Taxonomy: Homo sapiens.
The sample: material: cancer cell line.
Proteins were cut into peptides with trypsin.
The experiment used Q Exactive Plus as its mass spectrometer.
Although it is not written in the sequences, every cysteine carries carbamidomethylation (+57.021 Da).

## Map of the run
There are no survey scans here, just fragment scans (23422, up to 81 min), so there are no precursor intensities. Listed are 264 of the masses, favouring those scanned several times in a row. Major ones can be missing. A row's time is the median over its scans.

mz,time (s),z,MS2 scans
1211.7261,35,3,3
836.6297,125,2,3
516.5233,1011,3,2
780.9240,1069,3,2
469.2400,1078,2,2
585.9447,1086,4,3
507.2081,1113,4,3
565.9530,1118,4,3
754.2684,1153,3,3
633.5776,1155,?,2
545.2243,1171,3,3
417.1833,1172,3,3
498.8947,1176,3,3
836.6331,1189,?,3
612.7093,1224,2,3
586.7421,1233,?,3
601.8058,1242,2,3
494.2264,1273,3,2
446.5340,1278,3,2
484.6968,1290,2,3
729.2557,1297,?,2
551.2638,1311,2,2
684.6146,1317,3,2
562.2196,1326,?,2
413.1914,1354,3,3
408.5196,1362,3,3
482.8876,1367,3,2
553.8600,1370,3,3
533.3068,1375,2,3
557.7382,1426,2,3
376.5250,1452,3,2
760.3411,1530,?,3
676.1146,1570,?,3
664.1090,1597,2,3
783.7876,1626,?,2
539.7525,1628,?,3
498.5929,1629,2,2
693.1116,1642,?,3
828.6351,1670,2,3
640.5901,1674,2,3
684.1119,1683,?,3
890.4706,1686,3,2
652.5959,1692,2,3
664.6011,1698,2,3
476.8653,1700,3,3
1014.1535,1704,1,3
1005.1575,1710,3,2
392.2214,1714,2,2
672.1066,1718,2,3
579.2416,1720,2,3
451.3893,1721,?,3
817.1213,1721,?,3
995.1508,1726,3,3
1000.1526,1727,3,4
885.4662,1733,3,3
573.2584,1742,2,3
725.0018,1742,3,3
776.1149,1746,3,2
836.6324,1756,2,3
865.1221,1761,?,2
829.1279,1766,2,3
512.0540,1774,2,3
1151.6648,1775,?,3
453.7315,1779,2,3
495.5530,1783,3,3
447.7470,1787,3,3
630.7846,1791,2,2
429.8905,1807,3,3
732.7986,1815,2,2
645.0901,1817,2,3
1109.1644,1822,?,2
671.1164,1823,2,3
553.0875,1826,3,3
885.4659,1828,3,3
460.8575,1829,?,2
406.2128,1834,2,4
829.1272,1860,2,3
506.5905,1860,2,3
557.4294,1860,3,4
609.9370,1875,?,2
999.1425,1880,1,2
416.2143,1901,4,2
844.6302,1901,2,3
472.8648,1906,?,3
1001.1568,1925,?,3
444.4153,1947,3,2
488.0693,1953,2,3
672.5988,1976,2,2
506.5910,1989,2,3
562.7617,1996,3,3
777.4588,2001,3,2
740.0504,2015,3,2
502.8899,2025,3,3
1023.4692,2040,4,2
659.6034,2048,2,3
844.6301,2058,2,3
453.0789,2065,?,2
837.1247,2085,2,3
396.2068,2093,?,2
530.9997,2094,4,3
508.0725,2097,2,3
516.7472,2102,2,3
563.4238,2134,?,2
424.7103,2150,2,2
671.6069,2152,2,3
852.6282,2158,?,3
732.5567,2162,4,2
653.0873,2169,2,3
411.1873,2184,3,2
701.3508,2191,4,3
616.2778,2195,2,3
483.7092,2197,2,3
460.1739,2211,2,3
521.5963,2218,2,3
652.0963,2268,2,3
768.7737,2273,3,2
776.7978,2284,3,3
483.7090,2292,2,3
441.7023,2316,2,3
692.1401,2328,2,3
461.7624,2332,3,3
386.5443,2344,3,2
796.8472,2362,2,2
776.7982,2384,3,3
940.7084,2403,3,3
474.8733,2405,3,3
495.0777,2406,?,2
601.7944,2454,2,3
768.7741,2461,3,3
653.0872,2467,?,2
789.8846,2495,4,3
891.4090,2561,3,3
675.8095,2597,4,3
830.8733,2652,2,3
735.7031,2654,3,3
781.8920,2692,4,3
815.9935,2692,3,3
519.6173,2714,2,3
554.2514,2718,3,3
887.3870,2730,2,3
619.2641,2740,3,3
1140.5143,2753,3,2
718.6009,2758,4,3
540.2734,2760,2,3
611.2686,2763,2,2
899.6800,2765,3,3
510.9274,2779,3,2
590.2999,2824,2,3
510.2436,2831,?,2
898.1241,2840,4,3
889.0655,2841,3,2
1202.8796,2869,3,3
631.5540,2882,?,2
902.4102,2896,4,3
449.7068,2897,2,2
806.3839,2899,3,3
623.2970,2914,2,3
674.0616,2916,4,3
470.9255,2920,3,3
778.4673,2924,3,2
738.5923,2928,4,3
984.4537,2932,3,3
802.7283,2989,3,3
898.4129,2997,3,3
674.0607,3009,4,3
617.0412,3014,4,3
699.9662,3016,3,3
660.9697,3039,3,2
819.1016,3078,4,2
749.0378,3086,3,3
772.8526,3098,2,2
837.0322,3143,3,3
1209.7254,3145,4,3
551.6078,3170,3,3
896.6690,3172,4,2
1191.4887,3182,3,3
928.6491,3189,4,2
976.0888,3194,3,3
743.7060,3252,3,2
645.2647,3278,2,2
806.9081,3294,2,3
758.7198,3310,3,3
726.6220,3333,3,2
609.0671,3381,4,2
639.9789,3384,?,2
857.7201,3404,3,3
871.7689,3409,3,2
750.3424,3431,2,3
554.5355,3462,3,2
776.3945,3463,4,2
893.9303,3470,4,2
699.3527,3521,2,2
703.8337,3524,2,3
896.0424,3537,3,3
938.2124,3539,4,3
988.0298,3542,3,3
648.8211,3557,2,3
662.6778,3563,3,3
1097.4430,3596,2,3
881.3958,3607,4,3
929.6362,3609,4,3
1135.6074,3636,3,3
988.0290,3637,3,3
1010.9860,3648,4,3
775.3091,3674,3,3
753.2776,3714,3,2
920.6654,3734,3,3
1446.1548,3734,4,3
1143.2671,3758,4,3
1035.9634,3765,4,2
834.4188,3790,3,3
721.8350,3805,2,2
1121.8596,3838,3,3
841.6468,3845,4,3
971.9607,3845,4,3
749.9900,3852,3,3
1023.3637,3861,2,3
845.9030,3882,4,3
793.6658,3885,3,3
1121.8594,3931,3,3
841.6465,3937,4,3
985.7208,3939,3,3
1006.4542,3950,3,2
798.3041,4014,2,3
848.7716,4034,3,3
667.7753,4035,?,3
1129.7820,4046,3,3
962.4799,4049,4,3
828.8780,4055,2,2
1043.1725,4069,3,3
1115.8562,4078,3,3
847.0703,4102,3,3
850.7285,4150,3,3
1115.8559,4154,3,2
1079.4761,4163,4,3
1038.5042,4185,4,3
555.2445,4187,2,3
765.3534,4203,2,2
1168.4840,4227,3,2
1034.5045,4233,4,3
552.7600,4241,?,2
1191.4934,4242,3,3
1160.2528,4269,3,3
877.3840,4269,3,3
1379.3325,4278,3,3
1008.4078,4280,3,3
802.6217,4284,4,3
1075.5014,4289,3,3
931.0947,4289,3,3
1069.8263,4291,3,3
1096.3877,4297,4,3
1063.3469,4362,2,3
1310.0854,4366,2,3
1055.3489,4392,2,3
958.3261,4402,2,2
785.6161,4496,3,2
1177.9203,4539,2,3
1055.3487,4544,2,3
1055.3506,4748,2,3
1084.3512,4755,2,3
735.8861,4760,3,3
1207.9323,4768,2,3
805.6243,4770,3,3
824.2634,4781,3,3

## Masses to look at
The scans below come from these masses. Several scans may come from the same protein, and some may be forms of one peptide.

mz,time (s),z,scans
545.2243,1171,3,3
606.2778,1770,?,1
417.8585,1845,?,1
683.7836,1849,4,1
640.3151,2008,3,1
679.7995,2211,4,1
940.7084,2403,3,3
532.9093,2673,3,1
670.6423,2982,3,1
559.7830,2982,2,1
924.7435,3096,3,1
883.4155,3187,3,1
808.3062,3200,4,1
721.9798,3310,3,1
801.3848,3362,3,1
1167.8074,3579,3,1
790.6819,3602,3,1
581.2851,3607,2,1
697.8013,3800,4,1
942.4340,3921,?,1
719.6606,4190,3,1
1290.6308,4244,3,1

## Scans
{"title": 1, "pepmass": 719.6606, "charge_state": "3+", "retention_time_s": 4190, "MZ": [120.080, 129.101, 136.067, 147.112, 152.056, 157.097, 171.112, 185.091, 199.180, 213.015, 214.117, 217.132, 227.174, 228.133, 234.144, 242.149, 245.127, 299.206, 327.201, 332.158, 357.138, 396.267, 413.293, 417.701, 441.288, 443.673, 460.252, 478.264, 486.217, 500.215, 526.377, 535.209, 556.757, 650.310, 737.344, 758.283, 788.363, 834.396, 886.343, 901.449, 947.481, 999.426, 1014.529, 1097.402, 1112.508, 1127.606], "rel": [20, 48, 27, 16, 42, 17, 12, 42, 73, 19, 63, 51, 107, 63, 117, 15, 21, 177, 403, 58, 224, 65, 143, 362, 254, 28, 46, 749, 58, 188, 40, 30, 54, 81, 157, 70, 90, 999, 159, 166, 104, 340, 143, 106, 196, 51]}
Peptide matches:
* GS(ph)VHS(ph)LDAGLLLPSGDPFSK (confidence 0.99)
Source protein: Rab GTPase-binding effector protein 1 (RABEP1, Q15276)
Ion assignments:
| m/z | ion |
|---|---|
| 120.080 | Imm-F |
| 129.101 | y1-H2O |
| 147.112 | y1 |
| 157.097 | internal PS-CO |
| 171.112 | internal GL |
| 185.091 | internal PS |
| 199.180 | internal LL-CO |
| 217.132 | internal PF-CO |
| 227.174 | internal LL |
| 234.144 | y2 |
| 242.149 | internal AGL |
| 245.127 | internal PF |
| 332.158 | internal PFS |
| 357.138 | internal PSGD |
| 417.701 | y8^2 |
| 443.673 | b9-H3PO4^2 |
| 460.252 | y4-H2O |
| 478.264 | y4 |
| 500.215 | b10-H3PO4^2 |
| 556.757 | b11-H3PO4^2 |
| 650.310 | y6 |
| 737.344 | y7 |
| 758.283 | b7-H3PO4 |
| 834.396 | y8 |
| 886.343 | b9-H3PO4 |
| 947.481 | y9 |
| 999.426 | b10-H3PO4 |
| 1097.402 | b10 |
| 1112.508 | b11-H3PO4 |

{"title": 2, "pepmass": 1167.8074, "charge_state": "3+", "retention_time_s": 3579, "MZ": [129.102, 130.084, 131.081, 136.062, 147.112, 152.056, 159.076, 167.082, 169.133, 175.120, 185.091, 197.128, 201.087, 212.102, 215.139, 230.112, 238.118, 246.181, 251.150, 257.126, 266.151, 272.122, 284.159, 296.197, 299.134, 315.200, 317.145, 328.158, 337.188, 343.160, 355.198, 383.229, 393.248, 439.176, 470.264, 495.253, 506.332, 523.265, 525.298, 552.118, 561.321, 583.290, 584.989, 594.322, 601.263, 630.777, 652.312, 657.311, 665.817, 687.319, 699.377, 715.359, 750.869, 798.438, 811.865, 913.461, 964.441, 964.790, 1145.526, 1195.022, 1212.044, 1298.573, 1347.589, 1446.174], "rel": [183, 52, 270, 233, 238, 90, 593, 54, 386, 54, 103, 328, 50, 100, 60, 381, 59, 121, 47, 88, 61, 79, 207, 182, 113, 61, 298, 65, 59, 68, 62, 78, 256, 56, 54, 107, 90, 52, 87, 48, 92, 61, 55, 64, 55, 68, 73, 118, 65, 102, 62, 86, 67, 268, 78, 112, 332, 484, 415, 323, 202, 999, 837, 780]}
Peptide matches: unidentified

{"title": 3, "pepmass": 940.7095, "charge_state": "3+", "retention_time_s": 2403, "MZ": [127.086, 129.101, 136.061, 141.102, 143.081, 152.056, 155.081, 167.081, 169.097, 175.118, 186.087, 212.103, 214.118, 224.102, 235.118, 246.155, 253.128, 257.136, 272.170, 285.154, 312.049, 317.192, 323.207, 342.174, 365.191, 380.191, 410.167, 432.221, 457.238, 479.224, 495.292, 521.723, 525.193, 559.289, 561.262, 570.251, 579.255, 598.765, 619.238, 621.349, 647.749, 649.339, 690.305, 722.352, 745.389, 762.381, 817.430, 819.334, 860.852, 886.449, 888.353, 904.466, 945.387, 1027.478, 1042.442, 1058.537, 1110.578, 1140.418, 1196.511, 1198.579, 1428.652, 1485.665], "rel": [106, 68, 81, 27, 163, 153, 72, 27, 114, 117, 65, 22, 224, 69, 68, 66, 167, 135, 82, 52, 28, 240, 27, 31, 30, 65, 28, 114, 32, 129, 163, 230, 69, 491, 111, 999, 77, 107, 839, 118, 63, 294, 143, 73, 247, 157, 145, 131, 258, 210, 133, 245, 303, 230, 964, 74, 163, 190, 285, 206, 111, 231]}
Peptide matches:
* AAAAGLGHPASPGGS(ph)EDGPPGS(ph)EEEDAAR (confidence 0.95)
Source protein: AT-rich interactive domain-containing protein 3A (ARID3A, Q99856)
Ion assignments:
| m/z | ion |
|---|---|
| 127.086 | internal PG-CO |
| 141.102 | internal PA-CO |
| 143.081 | b2 |
| 155.081 | internal PG |
| 169.097 | internal PA |
| 175.118 | y1 |
| 212.103 | internal PGG |
| 214.118 | b3 |
| 235.118 | internal HP |
| 246.155 | y2 |
| 285.154 | b4 |
| 317.192 | y3 |
| 342.174 | b5 |
| 365.191 | internal GLGH |
| 432.221 | y4 |
| 521.723 | y10-H3PO4^2 |
| 561.262 | y5 |
| 570.251 | y11-H3PO4^2 |
| 598.765 | y12-H3PO4^2 |
| 619.238 | y11^2 |
| 621.349 | a8 |
| 647.749 | y12^2 |
| 649.339 | b8 |
| 690.305 | y6 |
| 817.430 | b10 |
| 886.449 | b11-H2O |
| 904.466 | b11 |
| 945.387 | y9-H3PO4 |
| 1042.442 | y10-H3PO4 |
| 1058.537 | b13 |
| 1140.418 | y10 |
| 1196.511 | y12-H3PO4 |
| 1428.652 | b17-H3PO4 |
| 1485.665 | b18-H3PO4 |

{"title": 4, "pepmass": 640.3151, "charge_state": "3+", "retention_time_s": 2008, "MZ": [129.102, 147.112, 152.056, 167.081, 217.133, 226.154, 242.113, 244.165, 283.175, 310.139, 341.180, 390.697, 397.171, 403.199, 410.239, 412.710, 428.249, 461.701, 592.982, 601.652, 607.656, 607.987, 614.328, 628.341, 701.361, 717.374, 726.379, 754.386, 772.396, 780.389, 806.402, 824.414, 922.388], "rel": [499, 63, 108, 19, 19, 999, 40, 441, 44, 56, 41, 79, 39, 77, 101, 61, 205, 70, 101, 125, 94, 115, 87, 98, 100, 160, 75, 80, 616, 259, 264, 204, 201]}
Peptide matches: no peptide assigned

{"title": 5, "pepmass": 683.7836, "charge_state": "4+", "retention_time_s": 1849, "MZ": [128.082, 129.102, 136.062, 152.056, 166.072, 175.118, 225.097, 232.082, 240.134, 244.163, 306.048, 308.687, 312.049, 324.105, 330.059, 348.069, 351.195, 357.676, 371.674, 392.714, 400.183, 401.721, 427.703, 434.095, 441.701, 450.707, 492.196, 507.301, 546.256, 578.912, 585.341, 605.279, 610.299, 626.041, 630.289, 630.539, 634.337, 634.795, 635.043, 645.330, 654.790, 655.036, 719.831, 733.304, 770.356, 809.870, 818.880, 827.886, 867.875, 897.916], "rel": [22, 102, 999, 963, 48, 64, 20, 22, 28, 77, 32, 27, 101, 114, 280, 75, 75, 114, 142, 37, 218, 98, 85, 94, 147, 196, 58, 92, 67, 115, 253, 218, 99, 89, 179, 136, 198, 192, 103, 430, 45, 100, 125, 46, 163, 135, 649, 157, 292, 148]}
Peptide matches:
* RS(ph)PALHGTPTAGCGS(ph)RGPS(ph)PSASQR (confidence 0.65)
* RS(ph)PALHGT(ph)PTAGCGSRGPS(ph)PSASQR (confidence 0.20)
* something unlisted (confidence 0.15)
Source protein: Structure-specific endonuclease subunit SLX4 (SLX4, Q8IY92)
Ion assignments, taking the likeliest candidate:
| m/z | ion |
|---|---|
| 175.118 | y1 |
| 324.105 | b2 |
| 351.195 | b7-H3PO4^2 |
| 357.676 | y7-H3PO4^2 |
| 371.674 | b6^2 |
| 400.183 | b7^2 |
| 401.721 | b8-H3PO4^2 |
| 441.701 | b8-H2O^2 |
| 450.707 | b8^2 |
| 492.196 | b4 |
| 507.301 | b5-H3PO4 |
| 605.279 | b5 |
| 645.330 | y6 |
| 733.304 | y14-H3PO4^2 |
| 867.875 | y17-H3PO4^2 |

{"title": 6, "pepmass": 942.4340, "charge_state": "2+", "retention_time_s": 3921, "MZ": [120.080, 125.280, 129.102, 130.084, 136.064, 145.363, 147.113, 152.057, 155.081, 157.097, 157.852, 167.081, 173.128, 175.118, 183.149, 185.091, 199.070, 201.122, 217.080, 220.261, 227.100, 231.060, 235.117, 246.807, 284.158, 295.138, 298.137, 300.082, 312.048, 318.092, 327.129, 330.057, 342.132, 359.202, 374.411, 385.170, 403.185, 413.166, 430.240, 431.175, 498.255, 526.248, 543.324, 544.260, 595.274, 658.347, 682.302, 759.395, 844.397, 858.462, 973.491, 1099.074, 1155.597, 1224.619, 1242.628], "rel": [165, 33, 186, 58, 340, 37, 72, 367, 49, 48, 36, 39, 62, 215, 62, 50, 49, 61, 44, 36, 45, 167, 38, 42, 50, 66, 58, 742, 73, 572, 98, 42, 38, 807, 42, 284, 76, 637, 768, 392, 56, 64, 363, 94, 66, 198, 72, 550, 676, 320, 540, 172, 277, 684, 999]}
Peptide matches:
* DDSIISS(ph)LDVTDIAPSR (confidence 0.90)
* DDSIIS(ph)SLDVTDIAPSR (confidence 0.10)
Source protein: DNA repair protein XRCC4 (XRCC4, Q13426)
Ion assignments, taking the likeliest candidate:
| m/z | ion |
|---|---|
| 157.097 | internal PS-CO |
| 167.081 | internal PS-H2O |
| 173.128 | internal SI-CO |
| 175.118 | y1 |
| 185.091 | internal PS |
| 199.070 | internal TD-H2O |
| 201.122 | internal SI |
| 217.080 | internal TD |
| 231.060 | b2 |
| 300.082 | b3-H2O |
| 318.092 | b3 |
| 359.202 | y3 |
| 413.166 | b4-H2O |
| 430.240 | y4 |
| 431.175 | b4 |
| 526.248 | b5-H2O |
| 543.324 | y5 |
| 544.260 | b5 |
| 658.347 | y6 |
| 759.395 | y7 |
| 858.462 | y8 |
| 973.491 | y9 |
| 1155.597 | y11-H3PO4 |
| 1242.628 | y12-H3PO4 |

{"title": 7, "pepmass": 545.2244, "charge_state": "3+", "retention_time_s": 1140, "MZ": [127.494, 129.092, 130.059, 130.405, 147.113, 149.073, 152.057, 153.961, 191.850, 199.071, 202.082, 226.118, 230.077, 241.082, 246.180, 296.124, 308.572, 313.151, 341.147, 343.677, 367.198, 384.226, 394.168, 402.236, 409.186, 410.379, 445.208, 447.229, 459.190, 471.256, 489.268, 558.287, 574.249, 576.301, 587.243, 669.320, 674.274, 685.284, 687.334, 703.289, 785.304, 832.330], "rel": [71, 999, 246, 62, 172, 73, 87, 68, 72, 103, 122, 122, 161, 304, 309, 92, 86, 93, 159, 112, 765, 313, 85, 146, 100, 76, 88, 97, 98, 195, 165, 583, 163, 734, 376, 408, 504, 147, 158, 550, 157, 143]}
Peptide matches:
* NDKSEEEQSSSS(ph)VK (confidence 0.85)
* NDKSEEEQSSS(ph)SVK (confidence 0.10)
Source protein: Heterogeneous nuclear ribonucleoproteins C1/C2 (HNRNPC, P07910)
Ion assignments, taking the likeliest candidate:
| m/z | ion |
|---|---|
| 147.113 | y1 |
| 202.082 | a2 |
| 230.077 | b2 |
| 246.180 | y2 |
| 341.147 | b3-NH3 |
| 402.236 | y4-H3PO4 |
| 445.208 | b4 |
| 489.268 | y5-H3PO4 |
| 574.249 | b5 |
| 576.301 | y6-H3PO4 |
| 587.243 | y5 |
| 674.274 | y6 |
| 685.284 | b6-H2O |
| 703.289 | b6 |
| 785.304 | y7-NH3 |
| 832.330 | b7 |

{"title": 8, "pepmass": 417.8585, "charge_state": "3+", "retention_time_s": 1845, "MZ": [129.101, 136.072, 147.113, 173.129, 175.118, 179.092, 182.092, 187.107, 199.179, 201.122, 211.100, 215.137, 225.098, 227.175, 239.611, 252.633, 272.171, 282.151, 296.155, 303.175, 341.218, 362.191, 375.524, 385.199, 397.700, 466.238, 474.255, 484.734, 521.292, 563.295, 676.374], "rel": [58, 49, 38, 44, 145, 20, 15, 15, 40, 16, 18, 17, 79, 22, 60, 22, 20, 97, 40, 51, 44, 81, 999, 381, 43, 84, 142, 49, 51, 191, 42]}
Peptide matches:
* S(ph)HDRLPYQR (confidence 0.99)
Source protein: Dual specificity protein kinase CLK3 (CLK3, P49761)
Ion assignments:
| m/z | ion |
|---|---|
| 175.118 | y1 |
| 239.611 | b4-H3PO4^2 |
| 282.151 | y4^2 |
| 296.155 | b5-H3PO4^2 |
| 303.175 | y2 |
| 362.191 | y8^3 |
| 385.199 | parent-H3PO4^3 |
| 466.238 | y3 |
| 474.255 | y7^2 |
| 563.295 | y4 |
| 676.374 | y5 |

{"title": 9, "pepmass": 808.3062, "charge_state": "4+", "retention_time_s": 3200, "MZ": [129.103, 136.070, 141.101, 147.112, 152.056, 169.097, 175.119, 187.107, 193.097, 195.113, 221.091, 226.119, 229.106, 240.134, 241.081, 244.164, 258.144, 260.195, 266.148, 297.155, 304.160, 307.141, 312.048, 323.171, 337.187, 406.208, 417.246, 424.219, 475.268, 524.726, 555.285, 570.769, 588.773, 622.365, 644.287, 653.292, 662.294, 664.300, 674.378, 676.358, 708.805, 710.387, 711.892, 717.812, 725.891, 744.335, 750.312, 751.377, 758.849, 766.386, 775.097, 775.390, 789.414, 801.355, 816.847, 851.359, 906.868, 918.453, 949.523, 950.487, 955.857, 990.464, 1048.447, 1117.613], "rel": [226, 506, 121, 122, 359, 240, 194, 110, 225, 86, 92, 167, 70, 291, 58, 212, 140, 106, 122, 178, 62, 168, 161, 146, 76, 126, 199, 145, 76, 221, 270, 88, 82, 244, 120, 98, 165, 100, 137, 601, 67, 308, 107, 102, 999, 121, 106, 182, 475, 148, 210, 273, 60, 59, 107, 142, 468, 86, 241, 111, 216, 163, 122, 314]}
Peptide matches:
* VSALEEDMDDVES(ph)S(ph)EEEEEEDEKLER (confidence 0.99)
Source protein: Pre-mRNA-splicing factor 38A (PRPF38A, Q8NAV1)
Ion assignments:
| m/z | ion |
|---|---|
| 169.097 | b2-H2O |
| 175.119 | y1 |
| 187.107 | b2 |
| 240.134 | b3-H2O |
| 258.144 | b3 |
| 304.160 | y2 |
| 417.246 | y3 |
| 588.773 | y9^2 |
| 644.287 | y10-H2O^2 |
| 653.292 | y10^2 |
| 674.378 | y5 |
| 708.805 | y11-H2O^2 |
| 717.812 | y11^2 |
| 744.335 | b7 |
| 789.414 | y6 |
| 816.847 | y13-H3PO4^2 |
| 918.453 | y7 |

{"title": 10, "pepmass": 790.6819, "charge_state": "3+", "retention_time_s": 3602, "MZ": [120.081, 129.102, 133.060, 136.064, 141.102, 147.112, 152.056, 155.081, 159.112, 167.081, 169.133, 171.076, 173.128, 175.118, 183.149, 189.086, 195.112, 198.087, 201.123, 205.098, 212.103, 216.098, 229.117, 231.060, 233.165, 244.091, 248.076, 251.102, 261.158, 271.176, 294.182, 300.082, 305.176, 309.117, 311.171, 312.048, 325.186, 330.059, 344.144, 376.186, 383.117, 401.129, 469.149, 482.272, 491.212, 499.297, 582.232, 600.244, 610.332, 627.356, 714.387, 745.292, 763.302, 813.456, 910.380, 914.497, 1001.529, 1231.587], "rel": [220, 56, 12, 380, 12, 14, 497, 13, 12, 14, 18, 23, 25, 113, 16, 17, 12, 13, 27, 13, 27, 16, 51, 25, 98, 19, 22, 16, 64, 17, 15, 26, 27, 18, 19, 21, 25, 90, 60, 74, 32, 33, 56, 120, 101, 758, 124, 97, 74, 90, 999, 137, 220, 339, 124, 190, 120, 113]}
Peptide matches:
* YSSCS(ph)TIFLDDSTVSQPNLR (confidence 0.35)
* YSS(ph)CSTIFLDDSTVSQPNLR (confidence 0.25)
* YSSCST(ph)IFLDDSTVSQPNLR (confidence 0.25)
* something unlisted (confidence 0.15)
Source protein: Cyclin-Y-like protein 1 (CCNYL1, Q8N7R7)
Ion assignments, taking the likeliest candidate:
| m/z | ion |
|---|---|
| 120.081 | Imm-F |
| 171.076 | internal ST-H2O |
| 173.128 | internal TV-CO |
| 175.118 | y1 |
| 189.086 | internal ST |
| 198.087 | internal SQ-H2O |
| 201.123 | internal TV |
| 212.103 | internal PN |
| 216.098 | internal SQ |
| 229.117 | internal LD |
| 231.060 | internal DD |
| 233.165 | internal IF-CO |
| 251.102 | b2 |
| 261.158 | internal IF |
| 271.176 | y2-NH3 |
| 325.186 | internal PNL |
| 344.144 | internal LDD |
| 376.186 | internal FLD |
| 482.272 | y4-NH3 |
| 491.212 | internal FLDD |
| 499.297 | y4 |
| 610.332 | y5-NH3 |
| 627.356 | y5 |
| 714.387 | y6 |
| 813.456 | y7 |
| 914.497 | y8 |
| 1001.529 | y9 |
| 1231.587 | y11 |

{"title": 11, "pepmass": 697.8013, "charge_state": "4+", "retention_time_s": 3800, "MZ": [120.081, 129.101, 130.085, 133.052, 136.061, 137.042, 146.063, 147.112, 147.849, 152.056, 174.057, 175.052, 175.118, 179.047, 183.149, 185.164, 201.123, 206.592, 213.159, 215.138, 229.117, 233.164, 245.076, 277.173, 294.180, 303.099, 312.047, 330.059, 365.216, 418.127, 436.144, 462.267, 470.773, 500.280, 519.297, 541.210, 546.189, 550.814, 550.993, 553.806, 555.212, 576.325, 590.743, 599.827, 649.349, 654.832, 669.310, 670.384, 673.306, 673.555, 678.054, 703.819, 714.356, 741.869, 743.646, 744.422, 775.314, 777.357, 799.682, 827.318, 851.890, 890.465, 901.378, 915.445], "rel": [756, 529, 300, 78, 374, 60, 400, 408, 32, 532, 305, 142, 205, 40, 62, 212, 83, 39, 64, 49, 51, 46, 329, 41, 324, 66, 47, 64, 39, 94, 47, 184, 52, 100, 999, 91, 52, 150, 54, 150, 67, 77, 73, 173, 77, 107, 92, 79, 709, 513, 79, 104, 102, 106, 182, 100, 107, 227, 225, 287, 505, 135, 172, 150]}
Peptide matches:
* MEDLDQS(ph)PLVSSSDS(ph)PPRPQPAFK (confidence 0.80)
* something unlisted (confidence 0.20)
Source protein: Reticulon-4 (RTN4, Q9NQC3), if the peptide is right
Ion assignments:
| m/z | ion |
|---|---|
| 120.081 | Imm-F |
| 129.101 | y1-H2O |
| 130.085 | y1-NH3 |
| 147.112 | y1 |
| 294.180 | y2 |
| 365.216 | y3 |
| 462.267 | y4 |
| 470.773 | y8^2 |
| 519.297 | y9^2 |
| 553.806 | y10-H3PO4^2 |
| 576.325 | internal PPRPQ |
| 654.832 | y12-H3PO4^2 |
| 673.306 | parent-H3PO4^4 |
| 673.555 | parent-H3PO4^4 13C |
| 703.819 | y12^2 |
| 741.869 | y14-H3PO4^2 |

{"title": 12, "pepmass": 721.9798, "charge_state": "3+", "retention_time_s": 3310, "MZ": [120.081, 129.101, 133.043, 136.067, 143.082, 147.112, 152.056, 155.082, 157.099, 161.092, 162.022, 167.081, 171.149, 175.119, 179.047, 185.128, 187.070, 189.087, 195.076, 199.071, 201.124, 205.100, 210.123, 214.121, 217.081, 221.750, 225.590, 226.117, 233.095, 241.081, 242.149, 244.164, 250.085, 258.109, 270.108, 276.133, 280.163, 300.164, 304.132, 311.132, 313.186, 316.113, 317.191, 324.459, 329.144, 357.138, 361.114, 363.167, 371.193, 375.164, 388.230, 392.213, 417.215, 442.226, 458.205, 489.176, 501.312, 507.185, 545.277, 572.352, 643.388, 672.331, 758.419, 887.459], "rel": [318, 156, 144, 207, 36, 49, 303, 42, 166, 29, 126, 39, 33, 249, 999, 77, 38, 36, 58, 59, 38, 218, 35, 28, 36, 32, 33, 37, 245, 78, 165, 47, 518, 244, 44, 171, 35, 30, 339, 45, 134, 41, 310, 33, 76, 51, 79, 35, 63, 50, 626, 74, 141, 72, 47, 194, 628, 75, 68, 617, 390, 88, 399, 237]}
Peptide matches:
* TMALQYGSES(ph)EEDAALAAAR (confidence 0.50)
* TMALQYGS(ph)ESEEDAALAAAR (confidence 0.35)
* TMALQY(ph)GSESEEDAALAAAR (confidence 0.15)
Source protein: Protein polybromo-1 (PBRM1, Q86U86)
Ion assignments, taking the likeliest candidate:
| m/z | ion |
|---|---|
| 143.082 | internal AA |
| 175.119 | y1 |
| 185.128 | internal AL |
| 187.070 | internal DA |
| 189.087 | internal SE-CO |
| 199.071 | internal SE-H2O |
| 205.100 | a2 |
| 214.121 | internal AAA |
| 217.081 | internal SE |
| 233.095 | b2 |
| 242.149 | internal LQ |
| 258.109 | internal DAA |
| 276.133 | a3 |
| 300.164 | y3-NH3 |
| 304.132 | b3 |
| 313.186 | internal ALQ |
| 316.113 | internal EDA |
| 317.191 | y3 |
| 371.193 | y8-NH3^2 |
| 388.230 | y4 |
| 417.215 | b4 |
| 501.312 | y5 |
| 545.277 | b5 |
| 572.352 | y6 |
| 643.388 | y7 |
| 758.419 | y8 |
| 887.459 | y9 |

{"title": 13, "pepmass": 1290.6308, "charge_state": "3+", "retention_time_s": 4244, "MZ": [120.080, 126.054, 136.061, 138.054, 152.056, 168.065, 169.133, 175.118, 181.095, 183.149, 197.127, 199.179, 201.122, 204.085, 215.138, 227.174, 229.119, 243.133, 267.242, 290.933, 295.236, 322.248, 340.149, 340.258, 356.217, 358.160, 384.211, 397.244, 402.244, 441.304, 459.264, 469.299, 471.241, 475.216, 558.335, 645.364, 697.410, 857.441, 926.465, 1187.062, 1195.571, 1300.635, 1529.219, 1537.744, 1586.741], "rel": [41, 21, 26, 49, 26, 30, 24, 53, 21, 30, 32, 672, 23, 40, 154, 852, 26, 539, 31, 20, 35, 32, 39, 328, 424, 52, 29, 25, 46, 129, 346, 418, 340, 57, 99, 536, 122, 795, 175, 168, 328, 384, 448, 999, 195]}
Peptide matches:
* LILELDPTFEPIPTHMNALGSQANGSVS(ph)PDSVGGGLR (confidence 0.90)
Source protein: Tensin-3 (TNS3, Q68CZ2)
Ion assignments:
| m/z | ion |
|---|---|
| 120.080 | Imm-F |
| 175.118 | y1 |
| 199.179 | a2 |
| 201.122 | internal LD-CO |
| 215.138 | internal LE-CO |
| 227.174 | b2 |
| 229.119 | internal LD |
| 243.133 | internal LE |
| 322.248 | b3-H2O |
| 340.149 | internal ELD-H2O |
| 340.258 | b3 |
| 356.217 | internal ILE |
| 358.160 | internal ELD |
| 402.244 | y4 |
| 441.304 | a4 |
| 459.264 | y5 |
| 469.299 | b4 |
| 471.241 | internal LELD |
| 475.216 | internal PTFE |
| 558.335 | y6 |
| 645.364 | y7 |
| 697.410 | b6 |
| 857.441 | y9 |
| 926.465 | y10-H3PO4 |

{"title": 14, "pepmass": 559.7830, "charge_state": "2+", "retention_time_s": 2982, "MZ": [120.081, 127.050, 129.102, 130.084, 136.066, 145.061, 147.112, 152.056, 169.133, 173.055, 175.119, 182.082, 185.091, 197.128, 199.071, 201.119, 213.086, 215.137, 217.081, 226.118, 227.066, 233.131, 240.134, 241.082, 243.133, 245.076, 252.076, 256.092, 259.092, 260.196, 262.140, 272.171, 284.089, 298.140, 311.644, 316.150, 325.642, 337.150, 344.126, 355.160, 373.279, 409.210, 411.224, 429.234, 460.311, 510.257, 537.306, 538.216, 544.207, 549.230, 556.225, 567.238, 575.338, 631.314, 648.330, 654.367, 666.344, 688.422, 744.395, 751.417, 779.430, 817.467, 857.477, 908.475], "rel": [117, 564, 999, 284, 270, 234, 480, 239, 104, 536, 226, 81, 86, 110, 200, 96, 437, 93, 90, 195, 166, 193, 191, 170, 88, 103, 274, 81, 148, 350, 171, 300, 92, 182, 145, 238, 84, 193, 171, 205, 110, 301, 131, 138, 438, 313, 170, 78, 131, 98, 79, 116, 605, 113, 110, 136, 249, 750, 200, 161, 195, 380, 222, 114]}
Peptide matches:
* GDEELDSLIK (confidence 0.99)
Source protein: Histone H2A.Z (H2AZ1, P0C0S5) (or a close relative)
Ion assignments:
| m/z | ion |
|---|---|
| 129.102 | y1-H2O |
| 130.084 | y1-NH3 |
| 145.061 | a2 |
| 147.112 | y1 |
| 173.055 | b2 |
| 260.196 | y2 |
| 284.089 | b3-H2O |
| 298.140 | internal LDS-H2O |
| 316.150 | internal LDS |
| 373.279 | y3 |
| 429.234 | internal LDSL |
| 460.311 | y4 |
| 575.338 | y5 |
| 688.422 | y6 |
| 817.467 | y7 |

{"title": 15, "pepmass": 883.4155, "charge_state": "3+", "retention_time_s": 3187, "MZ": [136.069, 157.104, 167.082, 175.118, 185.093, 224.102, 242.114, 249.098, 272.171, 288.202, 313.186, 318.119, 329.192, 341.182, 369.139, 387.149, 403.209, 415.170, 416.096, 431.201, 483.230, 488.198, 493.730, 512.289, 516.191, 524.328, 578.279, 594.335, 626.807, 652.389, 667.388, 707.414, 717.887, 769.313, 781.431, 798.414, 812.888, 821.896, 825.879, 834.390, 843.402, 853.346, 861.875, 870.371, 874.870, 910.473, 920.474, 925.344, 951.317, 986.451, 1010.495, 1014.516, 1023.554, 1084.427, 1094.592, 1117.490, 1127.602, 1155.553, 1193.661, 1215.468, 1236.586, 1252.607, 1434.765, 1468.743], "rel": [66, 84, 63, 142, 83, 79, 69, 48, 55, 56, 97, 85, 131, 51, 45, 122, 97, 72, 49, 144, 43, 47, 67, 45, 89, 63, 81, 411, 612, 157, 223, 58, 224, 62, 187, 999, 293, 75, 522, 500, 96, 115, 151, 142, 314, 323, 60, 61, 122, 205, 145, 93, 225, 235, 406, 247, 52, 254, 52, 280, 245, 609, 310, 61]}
Peptide matches: none found

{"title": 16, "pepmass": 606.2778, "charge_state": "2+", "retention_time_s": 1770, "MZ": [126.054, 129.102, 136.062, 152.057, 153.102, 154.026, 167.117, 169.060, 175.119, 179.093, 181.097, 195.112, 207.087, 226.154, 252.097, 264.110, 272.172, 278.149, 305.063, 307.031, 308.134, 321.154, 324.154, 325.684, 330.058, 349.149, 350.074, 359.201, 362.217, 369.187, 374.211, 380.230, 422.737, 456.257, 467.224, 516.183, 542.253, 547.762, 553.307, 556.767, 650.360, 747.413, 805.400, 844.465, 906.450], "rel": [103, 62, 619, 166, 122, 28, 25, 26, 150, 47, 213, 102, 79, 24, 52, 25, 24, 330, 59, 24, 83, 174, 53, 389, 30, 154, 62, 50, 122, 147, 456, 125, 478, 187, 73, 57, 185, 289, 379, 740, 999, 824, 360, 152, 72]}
Peptide matches:
* EGT(ph)PPPPPPSR (confidence 0.99)
Source protein: Nuclear receptor corepressor 2 (NCOR2, Q9Y618)
Ion assignments:
| m/z | ion |
|---|---|
| 167.117 | internal PP-CO |
| 169.060 | b2-H2O |
| 175.119 | y1 |
| 195.112 | internal PP |
| 325.684 | y6^2 |
| 350.074 | b3-H2O |
| 359.201 | y3 |
| 374.211 | y7^2 |
| 422.737 | y8^2 |
| 456.257 | y4 |
| 553.307 | y5 |
| 650.360 | y6 |
| 747.413 | y7 |
| 844.465 | y8 |

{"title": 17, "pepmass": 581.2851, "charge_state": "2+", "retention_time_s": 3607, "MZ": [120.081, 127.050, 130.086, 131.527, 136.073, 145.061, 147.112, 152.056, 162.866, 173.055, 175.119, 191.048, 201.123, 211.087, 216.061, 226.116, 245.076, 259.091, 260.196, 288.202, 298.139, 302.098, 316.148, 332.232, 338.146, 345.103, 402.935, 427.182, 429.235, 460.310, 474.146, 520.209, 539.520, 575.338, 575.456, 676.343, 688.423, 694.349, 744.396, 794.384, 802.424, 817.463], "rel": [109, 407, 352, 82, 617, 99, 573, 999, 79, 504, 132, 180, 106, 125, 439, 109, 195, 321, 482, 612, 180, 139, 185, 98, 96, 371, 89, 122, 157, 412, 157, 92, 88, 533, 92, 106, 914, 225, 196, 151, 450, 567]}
Against scan 14, this peptide measures about 43.00 Da heavier. Shared peaks include that scan's y1, y2, y4, y5, y6 and y7. Shifted by that mass: that scan's b2 to 216.061.
Peptide matches:
* (carb)-GDEELDSLIK (confidence 0.90)
Source protein: Histone H2A.Z (H2AZ1, P0C0S5) (or a close relative)
Ion assignments:
| m/z | ion |
|---|---|
| 130.086 | y1-NH3 |
| 147.112 | y1 |
| 201.123 | internal SL |
| 216.061 | b2 |
| 245.076 | internal DE |
| 259.091 | internal EE |
| 260.196 | y2 |
| 298.139 | internal LDS-H2O |
| 316.148 | internal LDS |
| 345.103 | b3 |
| 429.235 | internal LDSL |
| 460.310 | y4 |
| 474.146 | b4 |
| 575.338 | y5 |
| 688.423 | y6 |
| 817.463 | y7 |

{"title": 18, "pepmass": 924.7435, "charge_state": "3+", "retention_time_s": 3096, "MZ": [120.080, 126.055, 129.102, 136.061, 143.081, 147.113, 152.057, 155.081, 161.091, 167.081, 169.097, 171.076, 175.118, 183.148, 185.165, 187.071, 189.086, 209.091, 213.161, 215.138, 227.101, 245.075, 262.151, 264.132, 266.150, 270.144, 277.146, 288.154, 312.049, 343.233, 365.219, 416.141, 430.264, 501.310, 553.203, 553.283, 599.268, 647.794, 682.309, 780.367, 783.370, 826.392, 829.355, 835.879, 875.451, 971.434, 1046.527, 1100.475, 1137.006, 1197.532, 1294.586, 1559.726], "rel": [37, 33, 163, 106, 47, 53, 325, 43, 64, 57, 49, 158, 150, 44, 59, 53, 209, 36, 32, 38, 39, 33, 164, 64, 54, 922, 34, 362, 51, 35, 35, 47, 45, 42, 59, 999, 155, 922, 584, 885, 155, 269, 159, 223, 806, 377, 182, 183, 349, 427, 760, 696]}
Peptide matches:
* TSVLGGGEDGIEPVS(ph)PPEGMTEPGHSR (confidence 0.90)
Source protein: Nuclear receptor corepressor 2 (NCOR2, Q9Y618)
Ion assignments:
| m/z | ion |
|---|---|
| 155.081 | internal PG |
| 161.091 | a2 |
| 171.076 | b2-H2O |
| 175.118 | y1 |
| 185.165 | internal VL-CO |
| 187.071 | internal GE |
| 189.086 | b2 |
| 209.091 | internal EP-H2O |
| 213.161 | internal VL |
| 227.101 | internal EP |
| 245.075 | internal ED |
| 262.151 | y2 |
| 270.144 | b3-H2O |
| 277.146 | y5^2 |
| 288.154 | b3 |
| 553.283 | y5 |
| 599.268 | y11^2 |
| 647.794 | y12^2 |
| 682.309 | y13-H3PO4^2 |
| 780.367 | y15-H3PO4^2 |
| 783.370 | y7 |
| 829.355 | y15^2 |
| 971.434 | y9 |
| 1100.475 | y10 |
| 1197.532 | y11 |
| 1294.586 | y12 |
| 1559.726 | y15-H3PO4 |

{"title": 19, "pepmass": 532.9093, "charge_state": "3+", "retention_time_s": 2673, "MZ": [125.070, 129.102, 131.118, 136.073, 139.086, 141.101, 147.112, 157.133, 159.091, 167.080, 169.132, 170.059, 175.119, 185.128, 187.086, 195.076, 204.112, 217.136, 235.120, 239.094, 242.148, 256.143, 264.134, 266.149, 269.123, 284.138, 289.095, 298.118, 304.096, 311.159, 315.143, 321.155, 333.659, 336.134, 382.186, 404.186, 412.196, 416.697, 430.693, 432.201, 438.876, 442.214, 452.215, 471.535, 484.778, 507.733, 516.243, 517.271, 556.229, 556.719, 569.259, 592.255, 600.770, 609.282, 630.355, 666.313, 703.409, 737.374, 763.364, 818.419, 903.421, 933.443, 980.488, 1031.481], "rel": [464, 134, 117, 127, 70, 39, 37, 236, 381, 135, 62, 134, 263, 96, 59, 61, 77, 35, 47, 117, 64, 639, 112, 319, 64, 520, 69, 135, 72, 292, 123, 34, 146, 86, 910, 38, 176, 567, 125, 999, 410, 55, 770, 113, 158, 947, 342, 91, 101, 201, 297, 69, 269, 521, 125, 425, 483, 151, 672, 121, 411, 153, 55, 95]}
Peptide matches:
* LAPWQAS(ph)PPHPCR (confidence 0.99)
Source protein: Structure-specific endonuclease subunit SLX4 (SLX4, Q8IY92)
Ion assignments:
| m/z | ion |
|---|---|
| 157.133 | a2 |
| 159.091 | Imm-W |
| 175.119 | y1 |
| 185.128 | b2 |
| 235.120 | internal PH |
| 256.143 | internal PW-CO |
| 284.138 | internal PW |
| 315.143 | internal WQ |
| 333.659 | y5^2 |
| 382.186 | y6^2 |
| 412.196 | internal PWQ |
| 416.697 | y7-H3PO4^2 |
| 432.201 | y3 |
| 452.215 | y8-H3PO4^2 |
| 471.535 | y11^3 |
| 516.243 | y9-H3PO4^2 |
| 556.229 | y9-H2O^2 |
| 556.719 | y9-NH3^2 |
| 569.259 | y4 |
| 609.282 | y10-H3PO4^2 |
| 666.313 | y5 |
| 763.364 | y6 |
| 903.421 | y8-H3PO4 |
| 1031.481 | y9-H3PO4 |

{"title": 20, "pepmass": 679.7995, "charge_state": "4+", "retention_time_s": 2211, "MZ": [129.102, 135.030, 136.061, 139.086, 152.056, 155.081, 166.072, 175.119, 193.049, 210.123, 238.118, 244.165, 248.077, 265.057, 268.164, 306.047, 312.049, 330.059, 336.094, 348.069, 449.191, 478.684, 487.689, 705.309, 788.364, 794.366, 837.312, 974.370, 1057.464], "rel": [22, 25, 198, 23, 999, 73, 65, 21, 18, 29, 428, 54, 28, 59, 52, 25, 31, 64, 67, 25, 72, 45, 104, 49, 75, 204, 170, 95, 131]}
Peptide matches:
* S(ph)PAPGLASGDRPPSVSSVHSEGDCNR (confidence 0.90)
Source protein: Nuclear receptor corepressor 2 (NCOR2, Q9Y618)
Ion assignments:
| m/z | ion |
|---|---|
| 155.081 | internal PG |
| 175.119 | y1 |
| 238.118 | b3-H3PO4 |
| 265.057 | b2 |
| 268.164 | internal PGL |
| 336.094 | b3 |
| 449.191 | y3 |
| 478.684 | y8-H2O^2 |
| 487.689 | y8^2 |
| 705.309 | y20^3 |
| 794.366 | y23^3 |
| 837.312 | y7 |
| 974.370 | y8 |
| 1057.464 | y20^2 |

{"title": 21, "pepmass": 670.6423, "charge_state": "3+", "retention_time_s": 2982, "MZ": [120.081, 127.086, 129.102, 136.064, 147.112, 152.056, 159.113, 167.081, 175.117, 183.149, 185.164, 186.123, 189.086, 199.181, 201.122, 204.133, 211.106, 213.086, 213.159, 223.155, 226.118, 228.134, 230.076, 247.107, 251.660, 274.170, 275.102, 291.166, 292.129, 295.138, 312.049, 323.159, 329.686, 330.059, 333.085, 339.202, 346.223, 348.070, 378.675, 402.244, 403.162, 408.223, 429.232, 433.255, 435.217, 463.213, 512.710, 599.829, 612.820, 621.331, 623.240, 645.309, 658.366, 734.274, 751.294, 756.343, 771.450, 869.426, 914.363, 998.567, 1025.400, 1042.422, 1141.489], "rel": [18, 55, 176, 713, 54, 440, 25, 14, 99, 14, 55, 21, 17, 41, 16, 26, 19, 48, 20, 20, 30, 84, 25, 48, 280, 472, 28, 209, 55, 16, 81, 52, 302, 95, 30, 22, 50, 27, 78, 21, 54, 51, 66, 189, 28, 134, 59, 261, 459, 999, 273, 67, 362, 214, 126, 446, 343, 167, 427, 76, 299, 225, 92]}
Peptide matches:
* HLLS(ph)PQLVQYQCGDSGK (confidence 0.99)
Source protein: Centrosomal protein of 72 kDa (CEP72, Q9P209)
Ion assignments:
| m/z | ion |
|---|---|
| 129.102 | y1-H2O |
| 147.112 | y1 |
| 185.164 | internal LV-CO |
| 186.123 | y2-H2O |
| 204.133 | y2 |
| 213.159 | internal LV |
| 223.155 | a2 |
| 226.118 | internal PQ |
| 228.134 | internal VQ |
| 291.166 | y3 |
| 292.129 | internal QY |
| 329.686 | b6-H3PO4^2 |
| 333.085 | internal CGD |
| 339.202 | internal PQL |
| 346.223 | b3-H2O |
| 378.675 | b6^2 |
| 433.255 | b4-H3PO4 |
| 435.217 | b7^2 |
| 463.213 | y5 |
| 512.710 | y9-H2O^2 |
| 623.240 | y6 |
| 658.366 | b6-H3PO4 |
| 734.274 | y7-NH3 |
| 756.343 | b6 |
| 771.450 | b7-H3PO4 |
| 869.426 | b7 |
| 914.363 | y8 |
| 998.567 | b9-H3PO4 |
| 1025.400 | y9-NH3 |
| 1042.422 | y9 |
| 1141.489 | y10 |

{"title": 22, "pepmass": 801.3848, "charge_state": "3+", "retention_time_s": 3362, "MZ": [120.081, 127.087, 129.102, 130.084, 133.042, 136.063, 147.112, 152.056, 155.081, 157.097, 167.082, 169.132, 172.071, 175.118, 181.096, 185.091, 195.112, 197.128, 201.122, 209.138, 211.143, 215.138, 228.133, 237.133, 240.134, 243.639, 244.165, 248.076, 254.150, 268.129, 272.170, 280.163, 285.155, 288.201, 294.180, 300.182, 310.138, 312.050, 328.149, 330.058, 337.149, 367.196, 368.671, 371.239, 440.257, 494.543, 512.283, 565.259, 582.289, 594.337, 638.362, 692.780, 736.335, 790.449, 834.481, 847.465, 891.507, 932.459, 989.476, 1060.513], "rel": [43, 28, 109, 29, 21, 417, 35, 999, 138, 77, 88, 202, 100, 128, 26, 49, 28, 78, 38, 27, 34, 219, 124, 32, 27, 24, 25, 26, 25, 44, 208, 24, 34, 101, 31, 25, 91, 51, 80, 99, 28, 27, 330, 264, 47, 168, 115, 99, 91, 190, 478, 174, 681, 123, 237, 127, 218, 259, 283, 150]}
Peptide matches:
* GNLNLSPTSPETMAGPVPTS(ph)PVR (confidence 0.90)
Source protein: Intermembrane lipid transfer protein VPS13B (VPS13B, Q7Z7G8)
Ion assignments:
| m/z | ion |
|---|---|
| 127.087 | internal GP-CO |
| 155.081 | internal GP |
| 157.097 | internal SP-CO |
| 167.082 | internal SP-H2O |
| 169.132 | internal PV-CO |
| 172.071 | b2 |
| 175.118 | y1 |
| 185.091 | internal SP |
| 197.128 | internal PV |
| 201.122 | internal LS |
| 228.133 | internal NL |
| 254.150 | internal GPV |
| 268.129 | b3-NH3 |
| 285.155 | b3 |
| 294.180 | internal PVP |
| 310.138 | internal PET-H2O |
| 328.149 | internal PET |
| 368.671 | y6^2 |
| 371.239 | y3 |
| 440.257 | y4-H3PO4 |
| 512.283 | b5 |
| 582.289 | b6-NH3 |
| 638.362 | y6-H3PO4 |
| 736.335 | y6 |
| 834.481 | y8-H3PO4 |
| 891.507 | y9-H3PO4 |
| 932.459 | y8 |
| 989.476 | y9 |
| 1060.513 | y10 |

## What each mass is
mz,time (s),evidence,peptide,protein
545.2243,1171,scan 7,NDKSEEEQSSSS(ph)VK (site uncertain),HNRNPC
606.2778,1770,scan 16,EGT(ph)PPPPPPSR,NCOR2
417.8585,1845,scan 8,S(ph)HDRLPYQR,CLK3
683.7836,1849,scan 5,RS(ph)PALHGTPTAGCGS(ph)RGPS(ph)PSASQR (site uncertain),SLX4
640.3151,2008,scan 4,not assigned,-
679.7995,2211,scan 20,S(ph)PAPGLASGDRPPSVSSVHSEGDCNR,NCOR2
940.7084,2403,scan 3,AAAAGLGHPASPGGS(ph)EDGPPGS(ph)EEEDAAR,ARID3A
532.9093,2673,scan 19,LAPWQAS(ph)PPHPCR,SLX4
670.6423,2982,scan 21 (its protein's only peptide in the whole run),HLLS(ph)PQLVQYQCGDSGK,CEP72 (rests on one peptide)
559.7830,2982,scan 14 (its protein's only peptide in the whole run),GDEELDSLIK,H2AZ1 (or a close relative) (rests on one peptide)
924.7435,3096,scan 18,TSVLGGGEDGIEPVS(ph)PPEGMTEPGHSR,NCOR2
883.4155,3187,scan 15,not assigned,-
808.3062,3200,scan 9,VSALEEDMDDVES(ph)S(ph)EEEEEEDEKLER,PRPF38A
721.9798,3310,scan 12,TMALQYGSES(ph)EEDAALAAAR (site uncertain),PBRM1
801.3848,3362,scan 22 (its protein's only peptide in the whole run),GNLNLSPTSPETMAGPVPTS(ph)PVR,VPS13B (rests on one peptide)
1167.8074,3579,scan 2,not assigned,-
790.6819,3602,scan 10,YSSCS(ph)TIFLDDSTVSQPNLR (site uncertain),CCNYL1
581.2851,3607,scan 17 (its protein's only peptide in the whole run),(carb)-GDEELDSLIK,H2AZ1 (or a close relative) (rests on one peptide)
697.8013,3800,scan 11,MEDLDQS(ph)PLVSSSDS(ph)PPRPQPAFK (uncertain),"RTN4, if the peptide is right"
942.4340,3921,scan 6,DDSIISS(ph)LDVTDIAPSR (site uncertain),XRCC4
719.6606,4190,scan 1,GS(ph)VHS(ph)LDAGLLLPSGDPFSK,RABEP1
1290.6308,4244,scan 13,LILELDPTFEPIPTHMNALGSQANGSVS(ph)PDSVGGGLR,TNS3

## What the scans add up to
- Scans 5 and 19: 2 peptides of Structure-specific endonuclease subunit SLX4 (SLX4, Q8IY92). These scans cover residues 583-607 and 1022-1034 of its 1834 residues.
- Scans 16, 18 and 20: 3 peptides of Nuclear receptor corepressor 2 (NCOR2, Q9Y618). These scans cover residues 1381-1391, 2209-2235 and 2413-2438 of its 2514 residues.